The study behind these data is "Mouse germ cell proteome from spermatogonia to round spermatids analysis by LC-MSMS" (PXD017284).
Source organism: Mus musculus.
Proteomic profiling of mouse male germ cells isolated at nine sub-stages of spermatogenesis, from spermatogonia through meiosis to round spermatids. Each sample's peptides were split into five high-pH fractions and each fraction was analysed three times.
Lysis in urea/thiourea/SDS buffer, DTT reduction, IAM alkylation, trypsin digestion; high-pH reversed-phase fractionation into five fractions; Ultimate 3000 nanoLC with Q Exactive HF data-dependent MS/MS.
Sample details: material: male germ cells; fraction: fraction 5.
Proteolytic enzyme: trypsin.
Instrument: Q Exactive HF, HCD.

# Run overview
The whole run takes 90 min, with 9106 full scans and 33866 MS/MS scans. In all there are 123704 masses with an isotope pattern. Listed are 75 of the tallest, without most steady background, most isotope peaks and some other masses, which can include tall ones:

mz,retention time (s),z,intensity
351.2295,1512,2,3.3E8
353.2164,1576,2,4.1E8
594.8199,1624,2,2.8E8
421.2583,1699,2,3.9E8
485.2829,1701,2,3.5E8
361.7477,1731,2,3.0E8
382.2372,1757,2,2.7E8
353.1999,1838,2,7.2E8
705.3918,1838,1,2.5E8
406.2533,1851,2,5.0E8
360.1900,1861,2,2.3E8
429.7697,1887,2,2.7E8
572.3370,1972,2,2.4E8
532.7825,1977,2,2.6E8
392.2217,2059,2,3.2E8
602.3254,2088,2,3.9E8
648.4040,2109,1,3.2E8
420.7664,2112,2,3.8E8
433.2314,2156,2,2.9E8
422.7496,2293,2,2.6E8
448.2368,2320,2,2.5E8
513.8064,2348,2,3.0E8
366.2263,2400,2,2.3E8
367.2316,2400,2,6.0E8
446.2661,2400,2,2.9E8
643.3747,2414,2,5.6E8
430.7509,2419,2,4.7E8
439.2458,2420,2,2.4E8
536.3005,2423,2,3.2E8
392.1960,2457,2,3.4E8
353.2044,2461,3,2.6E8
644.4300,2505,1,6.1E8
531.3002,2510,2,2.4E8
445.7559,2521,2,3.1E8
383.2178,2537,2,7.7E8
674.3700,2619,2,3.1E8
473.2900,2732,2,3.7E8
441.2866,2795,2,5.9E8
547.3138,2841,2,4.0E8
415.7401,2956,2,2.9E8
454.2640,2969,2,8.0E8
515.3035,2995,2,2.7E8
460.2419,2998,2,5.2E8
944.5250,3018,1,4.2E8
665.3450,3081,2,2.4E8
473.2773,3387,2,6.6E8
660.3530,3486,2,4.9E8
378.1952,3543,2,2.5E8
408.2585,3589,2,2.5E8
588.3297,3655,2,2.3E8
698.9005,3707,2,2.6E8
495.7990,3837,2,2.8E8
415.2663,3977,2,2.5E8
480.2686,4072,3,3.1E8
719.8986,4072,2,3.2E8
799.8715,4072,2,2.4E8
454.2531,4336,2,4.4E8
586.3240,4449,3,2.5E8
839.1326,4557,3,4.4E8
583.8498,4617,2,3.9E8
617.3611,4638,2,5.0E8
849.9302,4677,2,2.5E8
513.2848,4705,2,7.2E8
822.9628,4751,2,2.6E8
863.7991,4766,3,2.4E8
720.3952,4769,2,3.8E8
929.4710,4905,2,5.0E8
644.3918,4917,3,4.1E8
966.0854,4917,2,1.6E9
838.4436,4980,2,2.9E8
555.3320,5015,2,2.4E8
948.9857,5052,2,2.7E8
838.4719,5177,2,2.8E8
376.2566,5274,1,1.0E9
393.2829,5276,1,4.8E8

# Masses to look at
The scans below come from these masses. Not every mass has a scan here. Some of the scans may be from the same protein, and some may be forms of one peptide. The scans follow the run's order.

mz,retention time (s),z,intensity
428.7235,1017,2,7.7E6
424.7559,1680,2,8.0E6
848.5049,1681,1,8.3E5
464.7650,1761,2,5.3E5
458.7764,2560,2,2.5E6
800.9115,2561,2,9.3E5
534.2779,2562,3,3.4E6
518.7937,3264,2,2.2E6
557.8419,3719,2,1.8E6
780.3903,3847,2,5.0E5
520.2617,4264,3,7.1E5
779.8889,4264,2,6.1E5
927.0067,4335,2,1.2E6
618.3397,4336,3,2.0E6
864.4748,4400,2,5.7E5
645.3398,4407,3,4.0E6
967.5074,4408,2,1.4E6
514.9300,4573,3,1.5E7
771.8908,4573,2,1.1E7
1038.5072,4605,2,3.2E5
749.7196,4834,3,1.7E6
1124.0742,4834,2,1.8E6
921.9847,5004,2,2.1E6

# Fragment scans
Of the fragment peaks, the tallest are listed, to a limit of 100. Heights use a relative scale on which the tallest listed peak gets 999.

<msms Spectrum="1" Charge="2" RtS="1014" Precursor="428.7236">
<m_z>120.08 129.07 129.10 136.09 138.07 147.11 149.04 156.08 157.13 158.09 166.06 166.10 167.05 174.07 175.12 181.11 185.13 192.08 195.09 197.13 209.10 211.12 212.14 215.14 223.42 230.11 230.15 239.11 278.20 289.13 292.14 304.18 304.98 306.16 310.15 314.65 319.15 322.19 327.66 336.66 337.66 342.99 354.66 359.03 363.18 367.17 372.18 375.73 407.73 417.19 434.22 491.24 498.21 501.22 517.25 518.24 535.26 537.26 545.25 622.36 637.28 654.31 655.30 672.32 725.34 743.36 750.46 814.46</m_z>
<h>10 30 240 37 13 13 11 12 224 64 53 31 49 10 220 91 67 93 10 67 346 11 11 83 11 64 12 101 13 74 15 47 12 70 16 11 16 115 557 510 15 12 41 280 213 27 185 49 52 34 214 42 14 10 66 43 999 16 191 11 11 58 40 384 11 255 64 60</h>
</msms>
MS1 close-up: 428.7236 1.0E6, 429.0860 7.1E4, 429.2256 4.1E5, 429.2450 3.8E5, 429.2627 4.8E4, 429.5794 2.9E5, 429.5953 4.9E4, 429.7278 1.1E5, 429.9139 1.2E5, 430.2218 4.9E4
Suggested sequence: no peptide assigned

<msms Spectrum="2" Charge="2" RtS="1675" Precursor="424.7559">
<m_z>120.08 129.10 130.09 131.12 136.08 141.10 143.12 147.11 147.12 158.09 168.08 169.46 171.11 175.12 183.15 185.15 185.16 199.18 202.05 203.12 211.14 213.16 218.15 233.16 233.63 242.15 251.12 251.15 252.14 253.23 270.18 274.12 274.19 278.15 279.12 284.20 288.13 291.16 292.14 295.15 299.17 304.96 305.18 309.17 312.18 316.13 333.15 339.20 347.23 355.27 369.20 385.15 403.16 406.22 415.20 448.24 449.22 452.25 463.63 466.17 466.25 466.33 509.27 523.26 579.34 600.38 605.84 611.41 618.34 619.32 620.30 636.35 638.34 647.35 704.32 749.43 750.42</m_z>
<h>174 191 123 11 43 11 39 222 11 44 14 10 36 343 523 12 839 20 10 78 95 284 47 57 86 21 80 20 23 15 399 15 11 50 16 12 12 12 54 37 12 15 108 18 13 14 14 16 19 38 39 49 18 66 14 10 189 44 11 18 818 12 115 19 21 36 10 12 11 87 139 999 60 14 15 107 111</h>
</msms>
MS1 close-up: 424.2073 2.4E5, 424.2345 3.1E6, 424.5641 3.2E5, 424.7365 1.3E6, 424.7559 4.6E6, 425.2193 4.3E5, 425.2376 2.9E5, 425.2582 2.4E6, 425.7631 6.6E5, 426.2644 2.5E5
Suggested sequence: VIGLPGHR
P(correct): 0.99
Other possibilities: none
Peak identities: 143.12: internal IG-CO; 158.09: y1-NH3; 171.11: internal IG; 175.12: y1; 183.15: internal LP-CO; 185.16: a2; 211.14: internal LP; 213.16: b2; 233.63: y4²⁺; 270.18: b3; 284.20: internal IGL; 292.14: internal PGH; 295.15: y2-NH3; 312.18: y2; 369.20: y3; 448.24: y4-H2O; 449.22: y4-NH3; 466.25: y4; 579.34: y5; 636.35: y6; 749.43: y7

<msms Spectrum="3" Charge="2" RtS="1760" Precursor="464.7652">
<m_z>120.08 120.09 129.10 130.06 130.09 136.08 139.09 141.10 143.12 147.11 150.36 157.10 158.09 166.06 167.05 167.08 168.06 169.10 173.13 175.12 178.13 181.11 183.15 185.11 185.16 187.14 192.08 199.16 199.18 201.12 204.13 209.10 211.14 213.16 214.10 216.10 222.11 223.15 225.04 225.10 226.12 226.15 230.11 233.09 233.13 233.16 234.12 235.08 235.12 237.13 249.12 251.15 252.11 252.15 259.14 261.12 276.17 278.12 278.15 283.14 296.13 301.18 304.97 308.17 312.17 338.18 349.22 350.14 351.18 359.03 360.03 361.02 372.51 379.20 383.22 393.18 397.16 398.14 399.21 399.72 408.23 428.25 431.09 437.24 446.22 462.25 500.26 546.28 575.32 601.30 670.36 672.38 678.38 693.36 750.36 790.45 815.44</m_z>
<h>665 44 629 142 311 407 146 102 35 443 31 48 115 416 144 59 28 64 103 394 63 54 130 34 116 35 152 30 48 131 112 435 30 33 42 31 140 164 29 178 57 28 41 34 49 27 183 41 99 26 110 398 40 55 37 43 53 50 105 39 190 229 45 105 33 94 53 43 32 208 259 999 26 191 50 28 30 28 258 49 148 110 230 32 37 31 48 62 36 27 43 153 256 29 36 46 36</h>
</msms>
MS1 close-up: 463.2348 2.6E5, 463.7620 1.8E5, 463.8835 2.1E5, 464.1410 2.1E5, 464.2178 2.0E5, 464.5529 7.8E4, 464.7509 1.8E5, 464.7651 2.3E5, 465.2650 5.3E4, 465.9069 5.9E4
Suggested sequence: IHSLVTMK
P(correct): 0.98
Other possibilities: none
Peak identities: 129.10: y1-H2O; 130.09: y1-NH3; 147.11: y1; 223.15: a2; 251.15: b2; 261.12: y2-NH3; 278.15: y2; 338.18: b3; 379.20: y3; 408.23: y7²⁺; 678.38: y6; 815.44: y7

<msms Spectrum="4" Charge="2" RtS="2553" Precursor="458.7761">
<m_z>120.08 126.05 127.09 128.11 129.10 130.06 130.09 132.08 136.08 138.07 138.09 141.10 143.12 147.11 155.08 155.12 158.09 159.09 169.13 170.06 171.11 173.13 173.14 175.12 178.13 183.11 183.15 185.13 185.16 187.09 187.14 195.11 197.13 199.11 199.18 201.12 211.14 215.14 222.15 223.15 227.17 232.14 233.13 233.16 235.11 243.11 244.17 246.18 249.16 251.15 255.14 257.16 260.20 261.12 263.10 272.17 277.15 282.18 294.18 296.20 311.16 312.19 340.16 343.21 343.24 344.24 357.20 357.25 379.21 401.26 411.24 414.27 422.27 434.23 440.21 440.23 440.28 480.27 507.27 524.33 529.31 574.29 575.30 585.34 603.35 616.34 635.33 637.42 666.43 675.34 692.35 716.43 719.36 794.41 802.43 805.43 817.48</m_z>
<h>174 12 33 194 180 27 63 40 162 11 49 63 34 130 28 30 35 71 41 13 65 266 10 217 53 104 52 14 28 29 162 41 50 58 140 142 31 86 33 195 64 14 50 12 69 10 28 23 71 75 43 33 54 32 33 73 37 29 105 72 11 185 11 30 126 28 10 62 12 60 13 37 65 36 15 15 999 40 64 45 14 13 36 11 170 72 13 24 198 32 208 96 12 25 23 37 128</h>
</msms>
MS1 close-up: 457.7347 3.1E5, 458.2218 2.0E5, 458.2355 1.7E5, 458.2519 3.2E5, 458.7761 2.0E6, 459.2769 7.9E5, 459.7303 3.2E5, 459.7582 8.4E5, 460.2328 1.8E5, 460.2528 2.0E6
Suggested sequence: VTLYPPVK
P(correct): 0.99
Other possibilities: none
Peak identities: 129.10: y1-H2O; 130.09: y1-NH3; 136.08: immonium Y; 147.11: y1; 173.13: a2; 183.11: b2-H2O; 201.12: b2; 246.18: y2; 294.18: internal PPV; 296.20: b3-H2O; 422.27: y4-H2O; 440.28: y4; 603.35: y5; 716.43: y6; 817.48: y7

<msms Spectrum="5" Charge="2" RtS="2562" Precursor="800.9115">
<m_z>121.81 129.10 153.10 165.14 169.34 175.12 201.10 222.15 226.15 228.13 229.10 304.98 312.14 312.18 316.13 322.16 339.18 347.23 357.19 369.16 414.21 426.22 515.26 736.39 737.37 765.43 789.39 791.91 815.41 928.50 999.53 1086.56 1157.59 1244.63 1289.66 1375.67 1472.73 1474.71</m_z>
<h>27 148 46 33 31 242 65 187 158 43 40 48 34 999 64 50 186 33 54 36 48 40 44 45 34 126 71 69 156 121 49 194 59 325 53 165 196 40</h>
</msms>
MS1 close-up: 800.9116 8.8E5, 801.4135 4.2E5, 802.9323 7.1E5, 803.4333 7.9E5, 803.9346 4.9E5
Suggested sequence: KPMSASALFIQDHR
P(correct): 0.99
Other possibilities: none
Peak identities: 175.12: y1; 201.10: internal PM-CO; 226.15: b2; 229.10: internal PM; 312.18: y2; 316.13: internal PMS; 339.18: b3-H2O; 357.19: b3; 426.22: b4-H2O; 515.26: b5; 791.91: prec-H2O²⁺; 815.41: y6; 928.50: y7; 999.53: y8; 1086.56: y9; 1157.59: y10; 1244.63: y11; 1289.66: b12; 1375.67: y12; 1472.73: y13

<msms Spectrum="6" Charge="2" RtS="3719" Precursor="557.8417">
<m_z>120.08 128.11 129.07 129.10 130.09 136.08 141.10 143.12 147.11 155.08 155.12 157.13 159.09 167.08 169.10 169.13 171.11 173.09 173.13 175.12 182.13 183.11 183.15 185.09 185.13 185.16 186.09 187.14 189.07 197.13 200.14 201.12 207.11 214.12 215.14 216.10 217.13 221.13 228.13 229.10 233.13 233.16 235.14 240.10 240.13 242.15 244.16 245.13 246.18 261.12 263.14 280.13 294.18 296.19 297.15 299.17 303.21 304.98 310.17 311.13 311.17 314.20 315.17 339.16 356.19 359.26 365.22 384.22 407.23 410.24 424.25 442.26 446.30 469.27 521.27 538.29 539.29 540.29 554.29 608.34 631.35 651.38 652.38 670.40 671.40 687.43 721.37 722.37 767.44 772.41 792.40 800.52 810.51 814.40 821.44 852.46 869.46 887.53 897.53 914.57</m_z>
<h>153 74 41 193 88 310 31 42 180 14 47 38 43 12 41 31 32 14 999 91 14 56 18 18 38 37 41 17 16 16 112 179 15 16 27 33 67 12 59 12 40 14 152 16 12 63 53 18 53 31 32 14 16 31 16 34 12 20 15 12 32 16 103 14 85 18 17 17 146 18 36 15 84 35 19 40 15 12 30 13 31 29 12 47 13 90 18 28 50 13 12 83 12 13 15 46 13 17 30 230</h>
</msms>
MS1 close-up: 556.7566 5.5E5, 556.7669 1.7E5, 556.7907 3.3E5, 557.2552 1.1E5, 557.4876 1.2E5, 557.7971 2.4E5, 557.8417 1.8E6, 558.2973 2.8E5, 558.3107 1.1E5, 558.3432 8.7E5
Suggested sequence: TVNLQLSLVK
P(correct): 0.99
Other possibilities: none
Peak identities: 129.10: y1-H2O; 130.09: y1-NH3; 147.11: y1; 173.13: a2; 183.11: b2-H2O; 200.14: internal NL-CO; 201.12: b2; 214.12: internal VN; 228.13: internal NL; 242.15: internal LQ; 246.18: y2; 296.19: internal LSL-H2O; 297.15: b3-H2O; 314.20: internal LSL; 315.17: b3; 356.19: internal NLQ; 359.26: y3; 410.24: b4-H2O; 442.26: internal LQLS; 446.30: y4; 469.27: internal NLQL; 538.29: b5-H2O; 651.38: b6-H2O; 670.40: y6-NH3; 687.43: y6; 800.52: y7; 897.53: y8-NH3; 914.57: y8

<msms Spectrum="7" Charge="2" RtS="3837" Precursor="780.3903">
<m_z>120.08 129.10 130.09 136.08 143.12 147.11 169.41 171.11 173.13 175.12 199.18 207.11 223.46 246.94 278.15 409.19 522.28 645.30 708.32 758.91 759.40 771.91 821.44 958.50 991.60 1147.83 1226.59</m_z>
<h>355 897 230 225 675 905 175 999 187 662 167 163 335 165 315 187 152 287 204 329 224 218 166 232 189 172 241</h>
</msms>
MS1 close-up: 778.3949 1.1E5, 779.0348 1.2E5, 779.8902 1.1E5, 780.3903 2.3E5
Suggested sequence: GLVPSM[+15.9949]HLADIMMK at M+1
P(correct): 0.98
Other possibilities: none
Peak identities: 129.10: y1-H2O; 130.09: y1-NH3; 143.12: a2; 147.11: y1; 171.11: b2; 278.15: y2; 409.19: y3; 522.28: y4; 645.30: y11²⁺

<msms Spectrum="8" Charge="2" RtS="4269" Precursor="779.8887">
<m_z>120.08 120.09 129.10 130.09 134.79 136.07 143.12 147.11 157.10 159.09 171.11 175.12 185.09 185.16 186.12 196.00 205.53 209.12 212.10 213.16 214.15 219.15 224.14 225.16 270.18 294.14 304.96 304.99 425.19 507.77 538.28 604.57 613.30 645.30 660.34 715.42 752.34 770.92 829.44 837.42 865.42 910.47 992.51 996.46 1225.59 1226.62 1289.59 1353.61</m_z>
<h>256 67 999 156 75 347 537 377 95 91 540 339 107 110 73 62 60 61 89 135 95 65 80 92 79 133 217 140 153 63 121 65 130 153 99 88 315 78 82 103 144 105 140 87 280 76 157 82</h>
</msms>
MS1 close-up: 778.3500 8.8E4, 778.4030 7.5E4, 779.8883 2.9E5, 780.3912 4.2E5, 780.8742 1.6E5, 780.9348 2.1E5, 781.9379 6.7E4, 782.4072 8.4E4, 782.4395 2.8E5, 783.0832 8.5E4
Suggested sequence: GLVPSMHLADIMM[+15.9949]K
P(correct): 0.90
Other possibilities: GLVPSMHLADIM[+15.9949]MK, probability 0.05
Same sequence; the site is what is uncertain.
Peak identities (top candidate): 129.10: y1-H2O; 130.09: y1-NH3; 143.12: a2; 147.11: y1; 171.11: b2; 270.18: b3; 294.14: y2; 425.19: y3; 538.28: y4; 613.30: y11-CH4SO²⁺; 645.30: y11²⁺; 660.34: y6-CH4SO; 837.42: y7; 910.47: y8-CH4SO; 1225.59: y11-CH4SO; 1289.59: y11

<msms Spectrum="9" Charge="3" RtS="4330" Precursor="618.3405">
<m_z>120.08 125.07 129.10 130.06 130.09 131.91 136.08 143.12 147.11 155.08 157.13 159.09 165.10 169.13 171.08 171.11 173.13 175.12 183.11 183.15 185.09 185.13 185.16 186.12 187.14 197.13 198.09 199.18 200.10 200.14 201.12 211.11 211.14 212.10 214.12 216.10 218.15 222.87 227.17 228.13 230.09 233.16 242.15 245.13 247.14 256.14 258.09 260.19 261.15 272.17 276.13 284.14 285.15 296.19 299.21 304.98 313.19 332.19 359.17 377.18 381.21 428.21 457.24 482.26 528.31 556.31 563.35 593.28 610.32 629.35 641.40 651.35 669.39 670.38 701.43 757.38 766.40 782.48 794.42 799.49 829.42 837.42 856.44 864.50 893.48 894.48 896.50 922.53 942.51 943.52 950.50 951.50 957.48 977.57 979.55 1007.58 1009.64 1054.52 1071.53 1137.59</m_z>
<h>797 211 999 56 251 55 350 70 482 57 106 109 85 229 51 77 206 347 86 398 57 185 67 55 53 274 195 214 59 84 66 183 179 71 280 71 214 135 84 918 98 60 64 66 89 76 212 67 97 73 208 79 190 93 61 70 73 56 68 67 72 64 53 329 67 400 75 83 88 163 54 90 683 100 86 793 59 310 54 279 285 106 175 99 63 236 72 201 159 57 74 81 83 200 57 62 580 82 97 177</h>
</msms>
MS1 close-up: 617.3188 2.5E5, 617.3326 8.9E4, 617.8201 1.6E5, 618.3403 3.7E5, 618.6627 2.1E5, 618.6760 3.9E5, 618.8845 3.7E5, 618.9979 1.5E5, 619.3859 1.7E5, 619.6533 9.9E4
Suggested sequence: KAQEVLINTVFQTYAK
P(correct): 0.99
Other possibilities: none
Peak identities: 120.08: immonium F; 129.10: y1-H2O; 130.09: y1-NH3; 136.08: immonium Y; 147.11: y1; 183.11: b2-NH3; 200.14: b2; 201.12: y2-NH3; 218.15: y2; 359.17: internal FQT-H2O; 377.18: internal FQT; 381.21: y3; 428.21: internal AQEV; 457.24: b4; 482.26: y4; 528.31: a5; 556.31: b5; 593.28: y5-NH3; 610.32: y5; 669.39: b6; 757.38: y6; 782.48: b7; 856.44: y7; 896.50: b8; 957.48: y8; 979.55: b9-H2O; 1054.52: y9-NH3; 1071.53: y9

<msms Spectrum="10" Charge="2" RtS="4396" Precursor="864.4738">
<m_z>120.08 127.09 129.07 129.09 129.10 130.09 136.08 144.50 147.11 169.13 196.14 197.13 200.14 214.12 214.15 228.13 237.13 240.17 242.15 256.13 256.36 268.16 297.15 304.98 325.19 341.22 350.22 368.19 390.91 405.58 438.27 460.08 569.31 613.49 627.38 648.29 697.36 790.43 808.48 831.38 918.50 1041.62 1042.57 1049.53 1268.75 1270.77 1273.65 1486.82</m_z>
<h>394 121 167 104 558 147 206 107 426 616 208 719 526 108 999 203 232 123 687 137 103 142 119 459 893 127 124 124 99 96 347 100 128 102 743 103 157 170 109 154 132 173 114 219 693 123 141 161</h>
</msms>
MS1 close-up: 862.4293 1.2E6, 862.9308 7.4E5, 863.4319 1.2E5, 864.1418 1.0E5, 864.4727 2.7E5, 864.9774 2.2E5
Suggested sequence: QIPVQLMQYPAQAIK
P(correct): 0.99
Other possibilities: none
Peak identities: 129.10: y1-H2O; 130.09: y1-NH3; 136.08: immonium Y; 147.11: y1; 214.15: a2; 242.15: b2; 297.15: internal PAQ; 325.19: internal PVQ; 341.22: internal VQL; 368.19: internal PAQA; 438.27: b4; 569.31: internal PVQLM; 627.38: y6; 790.43: y7; 918.50: y8; 1049.53: y9; 1273.65: y11-NH3; 1486.82: y13

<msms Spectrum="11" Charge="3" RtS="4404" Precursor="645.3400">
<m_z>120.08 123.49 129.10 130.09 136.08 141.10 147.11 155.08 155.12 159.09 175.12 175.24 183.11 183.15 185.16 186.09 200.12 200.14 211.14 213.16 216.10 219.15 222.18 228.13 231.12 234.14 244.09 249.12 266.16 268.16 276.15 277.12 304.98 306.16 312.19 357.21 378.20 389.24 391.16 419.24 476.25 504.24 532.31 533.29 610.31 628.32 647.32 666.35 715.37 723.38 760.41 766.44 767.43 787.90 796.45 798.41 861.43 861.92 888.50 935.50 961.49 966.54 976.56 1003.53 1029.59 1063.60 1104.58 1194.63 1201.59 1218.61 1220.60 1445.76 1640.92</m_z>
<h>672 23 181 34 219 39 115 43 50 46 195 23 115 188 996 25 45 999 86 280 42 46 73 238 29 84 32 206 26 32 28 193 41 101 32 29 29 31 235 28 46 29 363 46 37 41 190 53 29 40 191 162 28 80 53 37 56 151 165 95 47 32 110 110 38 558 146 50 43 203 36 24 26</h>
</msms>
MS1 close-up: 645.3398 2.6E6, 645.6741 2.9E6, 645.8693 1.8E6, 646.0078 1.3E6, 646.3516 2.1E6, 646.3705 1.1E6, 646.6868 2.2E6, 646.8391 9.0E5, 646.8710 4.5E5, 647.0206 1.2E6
Suggested sequence: LVFENLNTDKLNNIMR
P(correct): 0.99
Other possibilities: none
Peak identities: 120.08: immonium F; 175.12: y1; 185.16: a2; 213.16: b2; 306.16: y2; 357.21: internal DKL; 391.16: internal FEN; 419.24: y3; 504.24: internal FENL; 533.29: y4; 647.32: y5; 666.35: y11²⁺; 723.38: y12²⁺; 760.41: y6; 787.90: y13²⁺; 861.43: y14²⁺; 888.50: y7; 1003.53: y8; 1104.58: y9; 1201.59: y10-NH3; 1218.61: y10; 1445.76: y12

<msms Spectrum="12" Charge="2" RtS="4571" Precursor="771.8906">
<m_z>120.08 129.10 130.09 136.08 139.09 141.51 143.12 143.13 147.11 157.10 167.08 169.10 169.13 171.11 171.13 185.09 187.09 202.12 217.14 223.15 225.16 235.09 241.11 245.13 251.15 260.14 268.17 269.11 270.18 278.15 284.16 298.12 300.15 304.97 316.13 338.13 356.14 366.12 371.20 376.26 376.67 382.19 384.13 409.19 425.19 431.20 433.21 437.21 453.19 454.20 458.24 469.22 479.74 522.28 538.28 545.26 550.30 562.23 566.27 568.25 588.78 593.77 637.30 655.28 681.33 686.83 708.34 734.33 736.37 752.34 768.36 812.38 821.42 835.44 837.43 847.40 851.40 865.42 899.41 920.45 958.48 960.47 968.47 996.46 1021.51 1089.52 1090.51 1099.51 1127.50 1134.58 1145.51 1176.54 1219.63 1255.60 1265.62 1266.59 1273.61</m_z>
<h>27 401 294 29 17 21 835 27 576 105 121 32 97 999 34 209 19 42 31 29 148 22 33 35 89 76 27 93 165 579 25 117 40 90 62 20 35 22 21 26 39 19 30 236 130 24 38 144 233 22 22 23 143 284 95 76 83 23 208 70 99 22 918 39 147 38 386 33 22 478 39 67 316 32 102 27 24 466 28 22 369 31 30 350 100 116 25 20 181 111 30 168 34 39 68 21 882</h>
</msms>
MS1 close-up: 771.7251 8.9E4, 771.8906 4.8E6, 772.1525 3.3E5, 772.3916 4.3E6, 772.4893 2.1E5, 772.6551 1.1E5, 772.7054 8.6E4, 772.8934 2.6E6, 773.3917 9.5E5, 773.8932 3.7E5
Relative to scan 8, the neutral mass is about 16.00 Da lighter. Shared peaks include scan 8's b2, b3 and y1. Moved by the same mass: that scan's y2 to 278.15, y3 to 409.19, y4 to 522.28, y7 to 821.42, y11 to 1273.61.
Suggested sequence: GLVPSMHLADIMMK
P(correct): 0.99
Other possibilities: none
Peak identities: 129.10: y1-H2O; 130.09: y1-NH3; 143.12: a2; 147.11: y1; 157.10: internal PS-CO; 167.08: internal PS-H2O; 171.11: b2; 185.09: internal PS; 217.14: internal IM-CO; 223.15: internal HL-CO; 241.11: internal MH-CO; 245.13: internal IM; 251.15: internal HL; 260.14: y2-H2O; 269.11: internal MH; 270.18: b3; 278.15: y2; 284.16: internal VPS; 298.12: internal PSM-H2O; 300.15: internal LAD; 316.13: internal PSM; 338.13: internal SMH-H2O; 356.14: internal SMH; 382.19: internal MHL; 409.19: y3; 431.20: internal ADIM; 437.21: internal HLAD; 453.19: internal PSMH; 469.22: internal SMHL; 479.74: y8²⁺; 522.28: y4; 545.26: y9²⁺; 566.27: internal PSMHL; 588.78: y10²⁺; 637.30: y5; 686.83: y12²⁺; 708.34: y6; 821.42: y7; 835.44: b8; 958.48: y8; 1021.51: b10; 1089.52: y9; 1134.58: b11; 1176.54: y10; 1255.60: y11-H2O; 1265.62: b12; 1273.61: y11

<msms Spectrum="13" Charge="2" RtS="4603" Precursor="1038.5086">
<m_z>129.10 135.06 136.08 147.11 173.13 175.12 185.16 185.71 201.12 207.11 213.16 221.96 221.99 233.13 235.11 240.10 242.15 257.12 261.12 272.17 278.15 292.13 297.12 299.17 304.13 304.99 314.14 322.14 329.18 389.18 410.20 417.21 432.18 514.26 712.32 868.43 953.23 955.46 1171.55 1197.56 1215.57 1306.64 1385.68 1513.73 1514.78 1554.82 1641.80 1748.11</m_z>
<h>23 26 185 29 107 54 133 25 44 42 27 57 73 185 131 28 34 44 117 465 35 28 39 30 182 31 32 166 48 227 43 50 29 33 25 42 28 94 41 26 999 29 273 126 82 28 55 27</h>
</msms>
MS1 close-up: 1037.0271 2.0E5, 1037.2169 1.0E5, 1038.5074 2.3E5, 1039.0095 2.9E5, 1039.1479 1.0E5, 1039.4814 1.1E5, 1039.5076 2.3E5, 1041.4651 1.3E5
Suggested sequence: YASIQQGLPYSGGFFSTPR
P(correct): 0.99
Other possibilities: none
Peak identities: 136.08: immonium Y; 173.13: internal SI-CO; 175.12: y1; 201.12: internal SI; 207.11: a2; 233.13: internal PY-CO; 235.11: b2; 242.15: internal IQ; 257.12: internal QQ; 261.12: internal PY; 272.17: y2; 299.17: internal QGL; 304.13: b3-H2O; 314.14: internal QQG; 322.14: b3; 329.18: internal SIQ; 417.21: b4-H2O; 868.43: y8; 955.46: y9; 1197.56: y11-H2O; 1215.57: y11; 1385.68: y13; 1513.73: y14; 1641.80: y15

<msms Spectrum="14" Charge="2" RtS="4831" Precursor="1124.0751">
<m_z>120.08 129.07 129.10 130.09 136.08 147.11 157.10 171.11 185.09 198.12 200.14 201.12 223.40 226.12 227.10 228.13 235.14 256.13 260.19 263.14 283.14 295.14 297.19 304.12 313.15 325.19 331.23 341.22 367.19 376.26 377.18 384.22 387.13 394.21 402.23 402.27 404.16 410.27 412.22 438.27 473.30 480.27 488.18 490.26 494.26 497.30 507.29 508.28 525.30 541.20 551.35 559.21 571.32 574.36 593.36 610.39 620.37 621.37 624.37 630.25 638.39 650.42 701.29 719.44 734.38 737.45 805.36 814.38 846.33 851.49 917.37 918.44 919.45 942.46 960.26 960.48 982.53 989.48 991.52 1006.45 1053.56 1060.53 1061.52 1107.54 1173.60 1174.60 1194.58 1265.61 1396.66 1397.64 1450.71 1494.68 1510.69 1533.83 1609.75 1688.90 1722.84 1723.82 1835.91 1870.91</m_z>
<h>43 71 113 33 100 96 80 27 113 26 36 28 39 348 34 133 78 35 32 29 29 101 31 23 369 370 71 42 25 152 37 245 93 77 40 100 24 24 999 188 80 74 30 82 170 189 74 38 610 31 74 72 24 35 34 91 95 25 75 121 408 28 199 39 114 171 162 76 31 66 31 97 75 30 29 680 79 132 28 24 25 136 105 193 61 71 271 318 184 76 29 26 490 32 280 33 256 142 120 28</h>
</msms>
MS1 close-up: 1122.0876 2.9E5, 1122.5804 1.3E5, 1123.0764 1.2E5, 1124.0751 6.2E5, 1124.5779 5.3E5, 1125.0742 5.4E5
Suggested sequence: SPQVILVNMASFPEC[+57.0215]TAAAIK
P(correct): 0.99
Other possibilities: none
Peak identities: 120.08: immonium F; 129.10: y1-H2O; 130.09: y1-NH3; 147.11: y1; 157.10: a2; 185.09: b2; 198.12: internal PQ-CO; 200.14: internal QV-CO; 226.12: internal PQ; 227.10: internal PE; 228.13: internal QV; 260.19: y2; 295.14: b3-H2O; 313.15: b3; 325.19: internal PQV; 331.23: y3; 341.22: internal QVI; 384.22: a4; 387.13: internal PEC[+57.0215]; 394.21: b4-H2O; 402.27: y4; 404.16: internal NMAS; 412.22: b4; 438.27: internal PQVI; 473.30: y5; 488.18: internal PEC[+57.0215]T; 497.30: a5; 507.29: b5-H2O; 508.28: b5-NH3; 525.30: b5; 551.35: internal PQVIL; 559.21: internal PEC[+57.0215]TA; 574.36: y6; 610.39: a6; 620.37: b6-H2O; 621.37: b6-NH3; 630.25: internal PEC[+57.0215]TAA; 638.39: b6; 650.42: internal PQVILV; 719.44: b7-H2O; 734.38: y7; 737.45: b7; 851.49: b8; 942.46: y9-H2O; 960.48: y9; 982.53: b9; 1053.56: b10; 1107.54: y10; 1194.58: y11; 1265.61: y12; 1396.66: y13; 1510.69: y14; 1609.75: y15; 1722.84: y16; 1835.91: y17

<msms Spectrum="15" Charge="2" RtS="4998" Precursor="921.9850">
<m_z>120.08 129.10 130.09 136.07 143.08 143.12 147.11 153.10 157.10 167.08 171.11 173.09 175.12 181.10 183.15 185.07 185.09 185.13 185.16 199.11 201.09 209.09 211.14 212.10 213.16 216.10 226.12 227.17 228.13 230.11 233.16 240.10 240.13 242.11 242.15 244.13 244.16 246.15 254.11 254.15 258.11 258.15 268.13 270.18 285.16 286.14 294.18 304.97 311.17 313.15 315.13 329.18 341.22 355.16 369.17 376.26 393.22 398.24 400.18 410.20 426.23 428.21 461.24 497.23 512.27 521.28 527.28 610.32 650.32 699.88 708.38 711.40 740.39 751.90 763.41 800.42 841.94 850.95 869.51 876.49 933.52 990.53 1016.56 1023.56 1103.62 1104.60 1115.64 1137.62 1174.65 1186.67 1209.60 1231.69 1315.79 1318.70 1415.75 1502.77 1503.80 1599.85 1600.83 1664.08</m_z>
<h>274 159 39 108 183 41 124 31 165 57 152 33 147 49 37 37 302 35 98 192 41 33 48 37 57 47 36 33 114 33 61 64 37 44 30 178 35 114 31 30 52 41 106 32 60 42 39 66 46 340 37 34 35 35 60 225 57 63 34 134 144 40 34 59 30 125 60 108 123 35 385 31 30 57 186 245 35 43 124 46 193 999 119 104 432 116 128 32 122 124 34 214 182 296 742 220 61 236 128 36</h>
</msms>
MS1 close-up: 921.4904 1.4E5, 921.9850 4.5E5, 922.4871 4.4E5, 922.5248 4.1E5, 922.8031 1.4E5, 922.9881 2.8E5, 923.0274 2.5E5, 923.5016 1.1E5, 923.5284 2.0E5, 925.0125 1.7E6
Suggested sequence: AATPSPSGAIGGLLEQFAR
P(correct): 0.99
Other possibilities: none
Peak identities: 120.08: immonium F; 143.08: b2; 143.12: internal IG-CO; 157.10: internal PS-CO; 167.08: internal PS-H2O; 171.11: internal IG; 173.09: internal AT; 175.12: y1; 181.10: internal TP-H2O; 185.09: internal PS; 185.13: internal AI; 199.11: internal TP; 216.10: internal SGA; 226.12: b3-H2O; 227.17: internal LL; 228.13: internal IGG; 230.11: internal EQ-CO; 240.10: internal EQ-H2O; 242.11: internal PSG; 242.15: internal GAI; 244.13: b3; 246.15: y2; 258.11: internal EQ; 268.13: internal TPS-H2O; 286.14: internal TPS; 313.15: internal PSGA; 329.18: internal SGAI; 341.22: internal IGGL; 369.17: internal PSPS; 393.22: y3; 410.20: b5-H2O; 426.23: internal PSGAI; 428.21: b5; 497.23: internal PSPSGA; 521.28: y4; 650.32: y5; 699.88: y14-NH3²⁺; 708.38: y14²⁺; 751.90: y15²⁺; 763.41: y6; 800.42: y16²⁺; 841.94: y17-H2O²⁺; 850.95: y17²⁺; 876.49: y7; 933.52: y8; 990.53: y9; 1103.62: y10; 1174.65: y11; 1231.69: y12; 1318.70: y13; 1415.75: y14; 1502.77: y15; 1599.85: y16

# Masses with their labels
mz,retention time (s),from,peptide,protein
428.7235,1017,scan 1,unlabelled,-
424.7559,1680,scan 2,VIGLPGHR,Rnf17
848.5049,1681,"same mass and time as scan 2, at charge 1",VIGLPGHR,Rnf17
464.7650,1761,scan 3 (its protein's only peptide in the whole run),IHSLVTMK,Rgs12 (rests on one peptide)
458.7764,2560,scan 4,VTLYPPVK,Urb2
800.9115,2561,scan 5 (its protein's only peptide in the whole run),KPMSASALFIQDHR,Pms1 (rests on one peptide)
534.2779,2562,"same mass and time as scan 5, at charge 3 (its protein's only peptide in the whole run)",KPMSASALFIQDHR,Pms1 (rests on one peptide)
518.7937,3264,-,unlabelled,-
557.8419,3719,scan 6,TVNLQLSLVK,Urb2
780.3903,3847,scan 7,GLVPSM[+15.9949]HLADIMMK at M+1,Pdcd11
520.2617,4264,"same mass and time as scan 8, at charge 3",GLVPSMHLADIMM[+15.9949]K (site uncertain),Pdcd11
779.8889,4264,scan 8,GLVPSMHLADIMM[+15.9949]K (site uncertain),Pdcd11
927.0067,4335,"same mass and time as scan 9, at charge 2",KAQEVLINTVFQTYAK,Urb2
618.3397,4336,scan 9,KAQEVLINTVFQTYAK,Urb2
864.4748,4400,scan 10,QIPVQLMQYPAQAIK,Rnf17
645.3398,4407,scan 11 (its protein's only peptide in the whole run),LVFENLNTDKLNNIMR,Tsc22d3 (or a close relative) (rests on one peptide)
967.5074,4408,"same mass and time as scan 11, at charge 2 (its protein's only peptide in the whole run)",LVFENLNTDKLNNIMR,Tsc22d3 (or a close relative) (rests on one peptide)
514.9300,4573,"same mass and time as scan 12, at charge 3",GLVPSMHLADIMMK,Pdcd11
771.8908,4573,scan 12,GLVPSMHLADIMMK,Pdcd11
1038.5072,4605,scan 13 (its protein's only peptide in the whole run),YASIQQGLPYSGGFFSTPR,Ap5z1 (rests on one peptide)
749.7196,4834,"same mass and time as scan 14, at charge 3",SPQVILVNMASFPEC[+57.0215]TAAAIK,Mrrf
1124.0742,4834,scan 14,SPQVILVNMASFPEC[+57.0215]TAAAIK,Mrrf
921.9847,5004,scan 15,AATPSPSGAIGGLLEQFAR,Mtmr14

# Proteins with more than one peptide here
- Scans 2 and 10: 2 peptides of RING finger protein 17 (Rnf17, Q99MV7). These scans cover residues 772-779 and 1548-1562 of its 1640 residues.
- Scans 4, 6 and 9: 3 peptides of URB2 ribosome biogenesis 2 homolog (S. cerevisiae) (Urb2, E9Q7L1). These scans cover residues 92-101, 447-462 and 1460-1467 of its 1524 residues.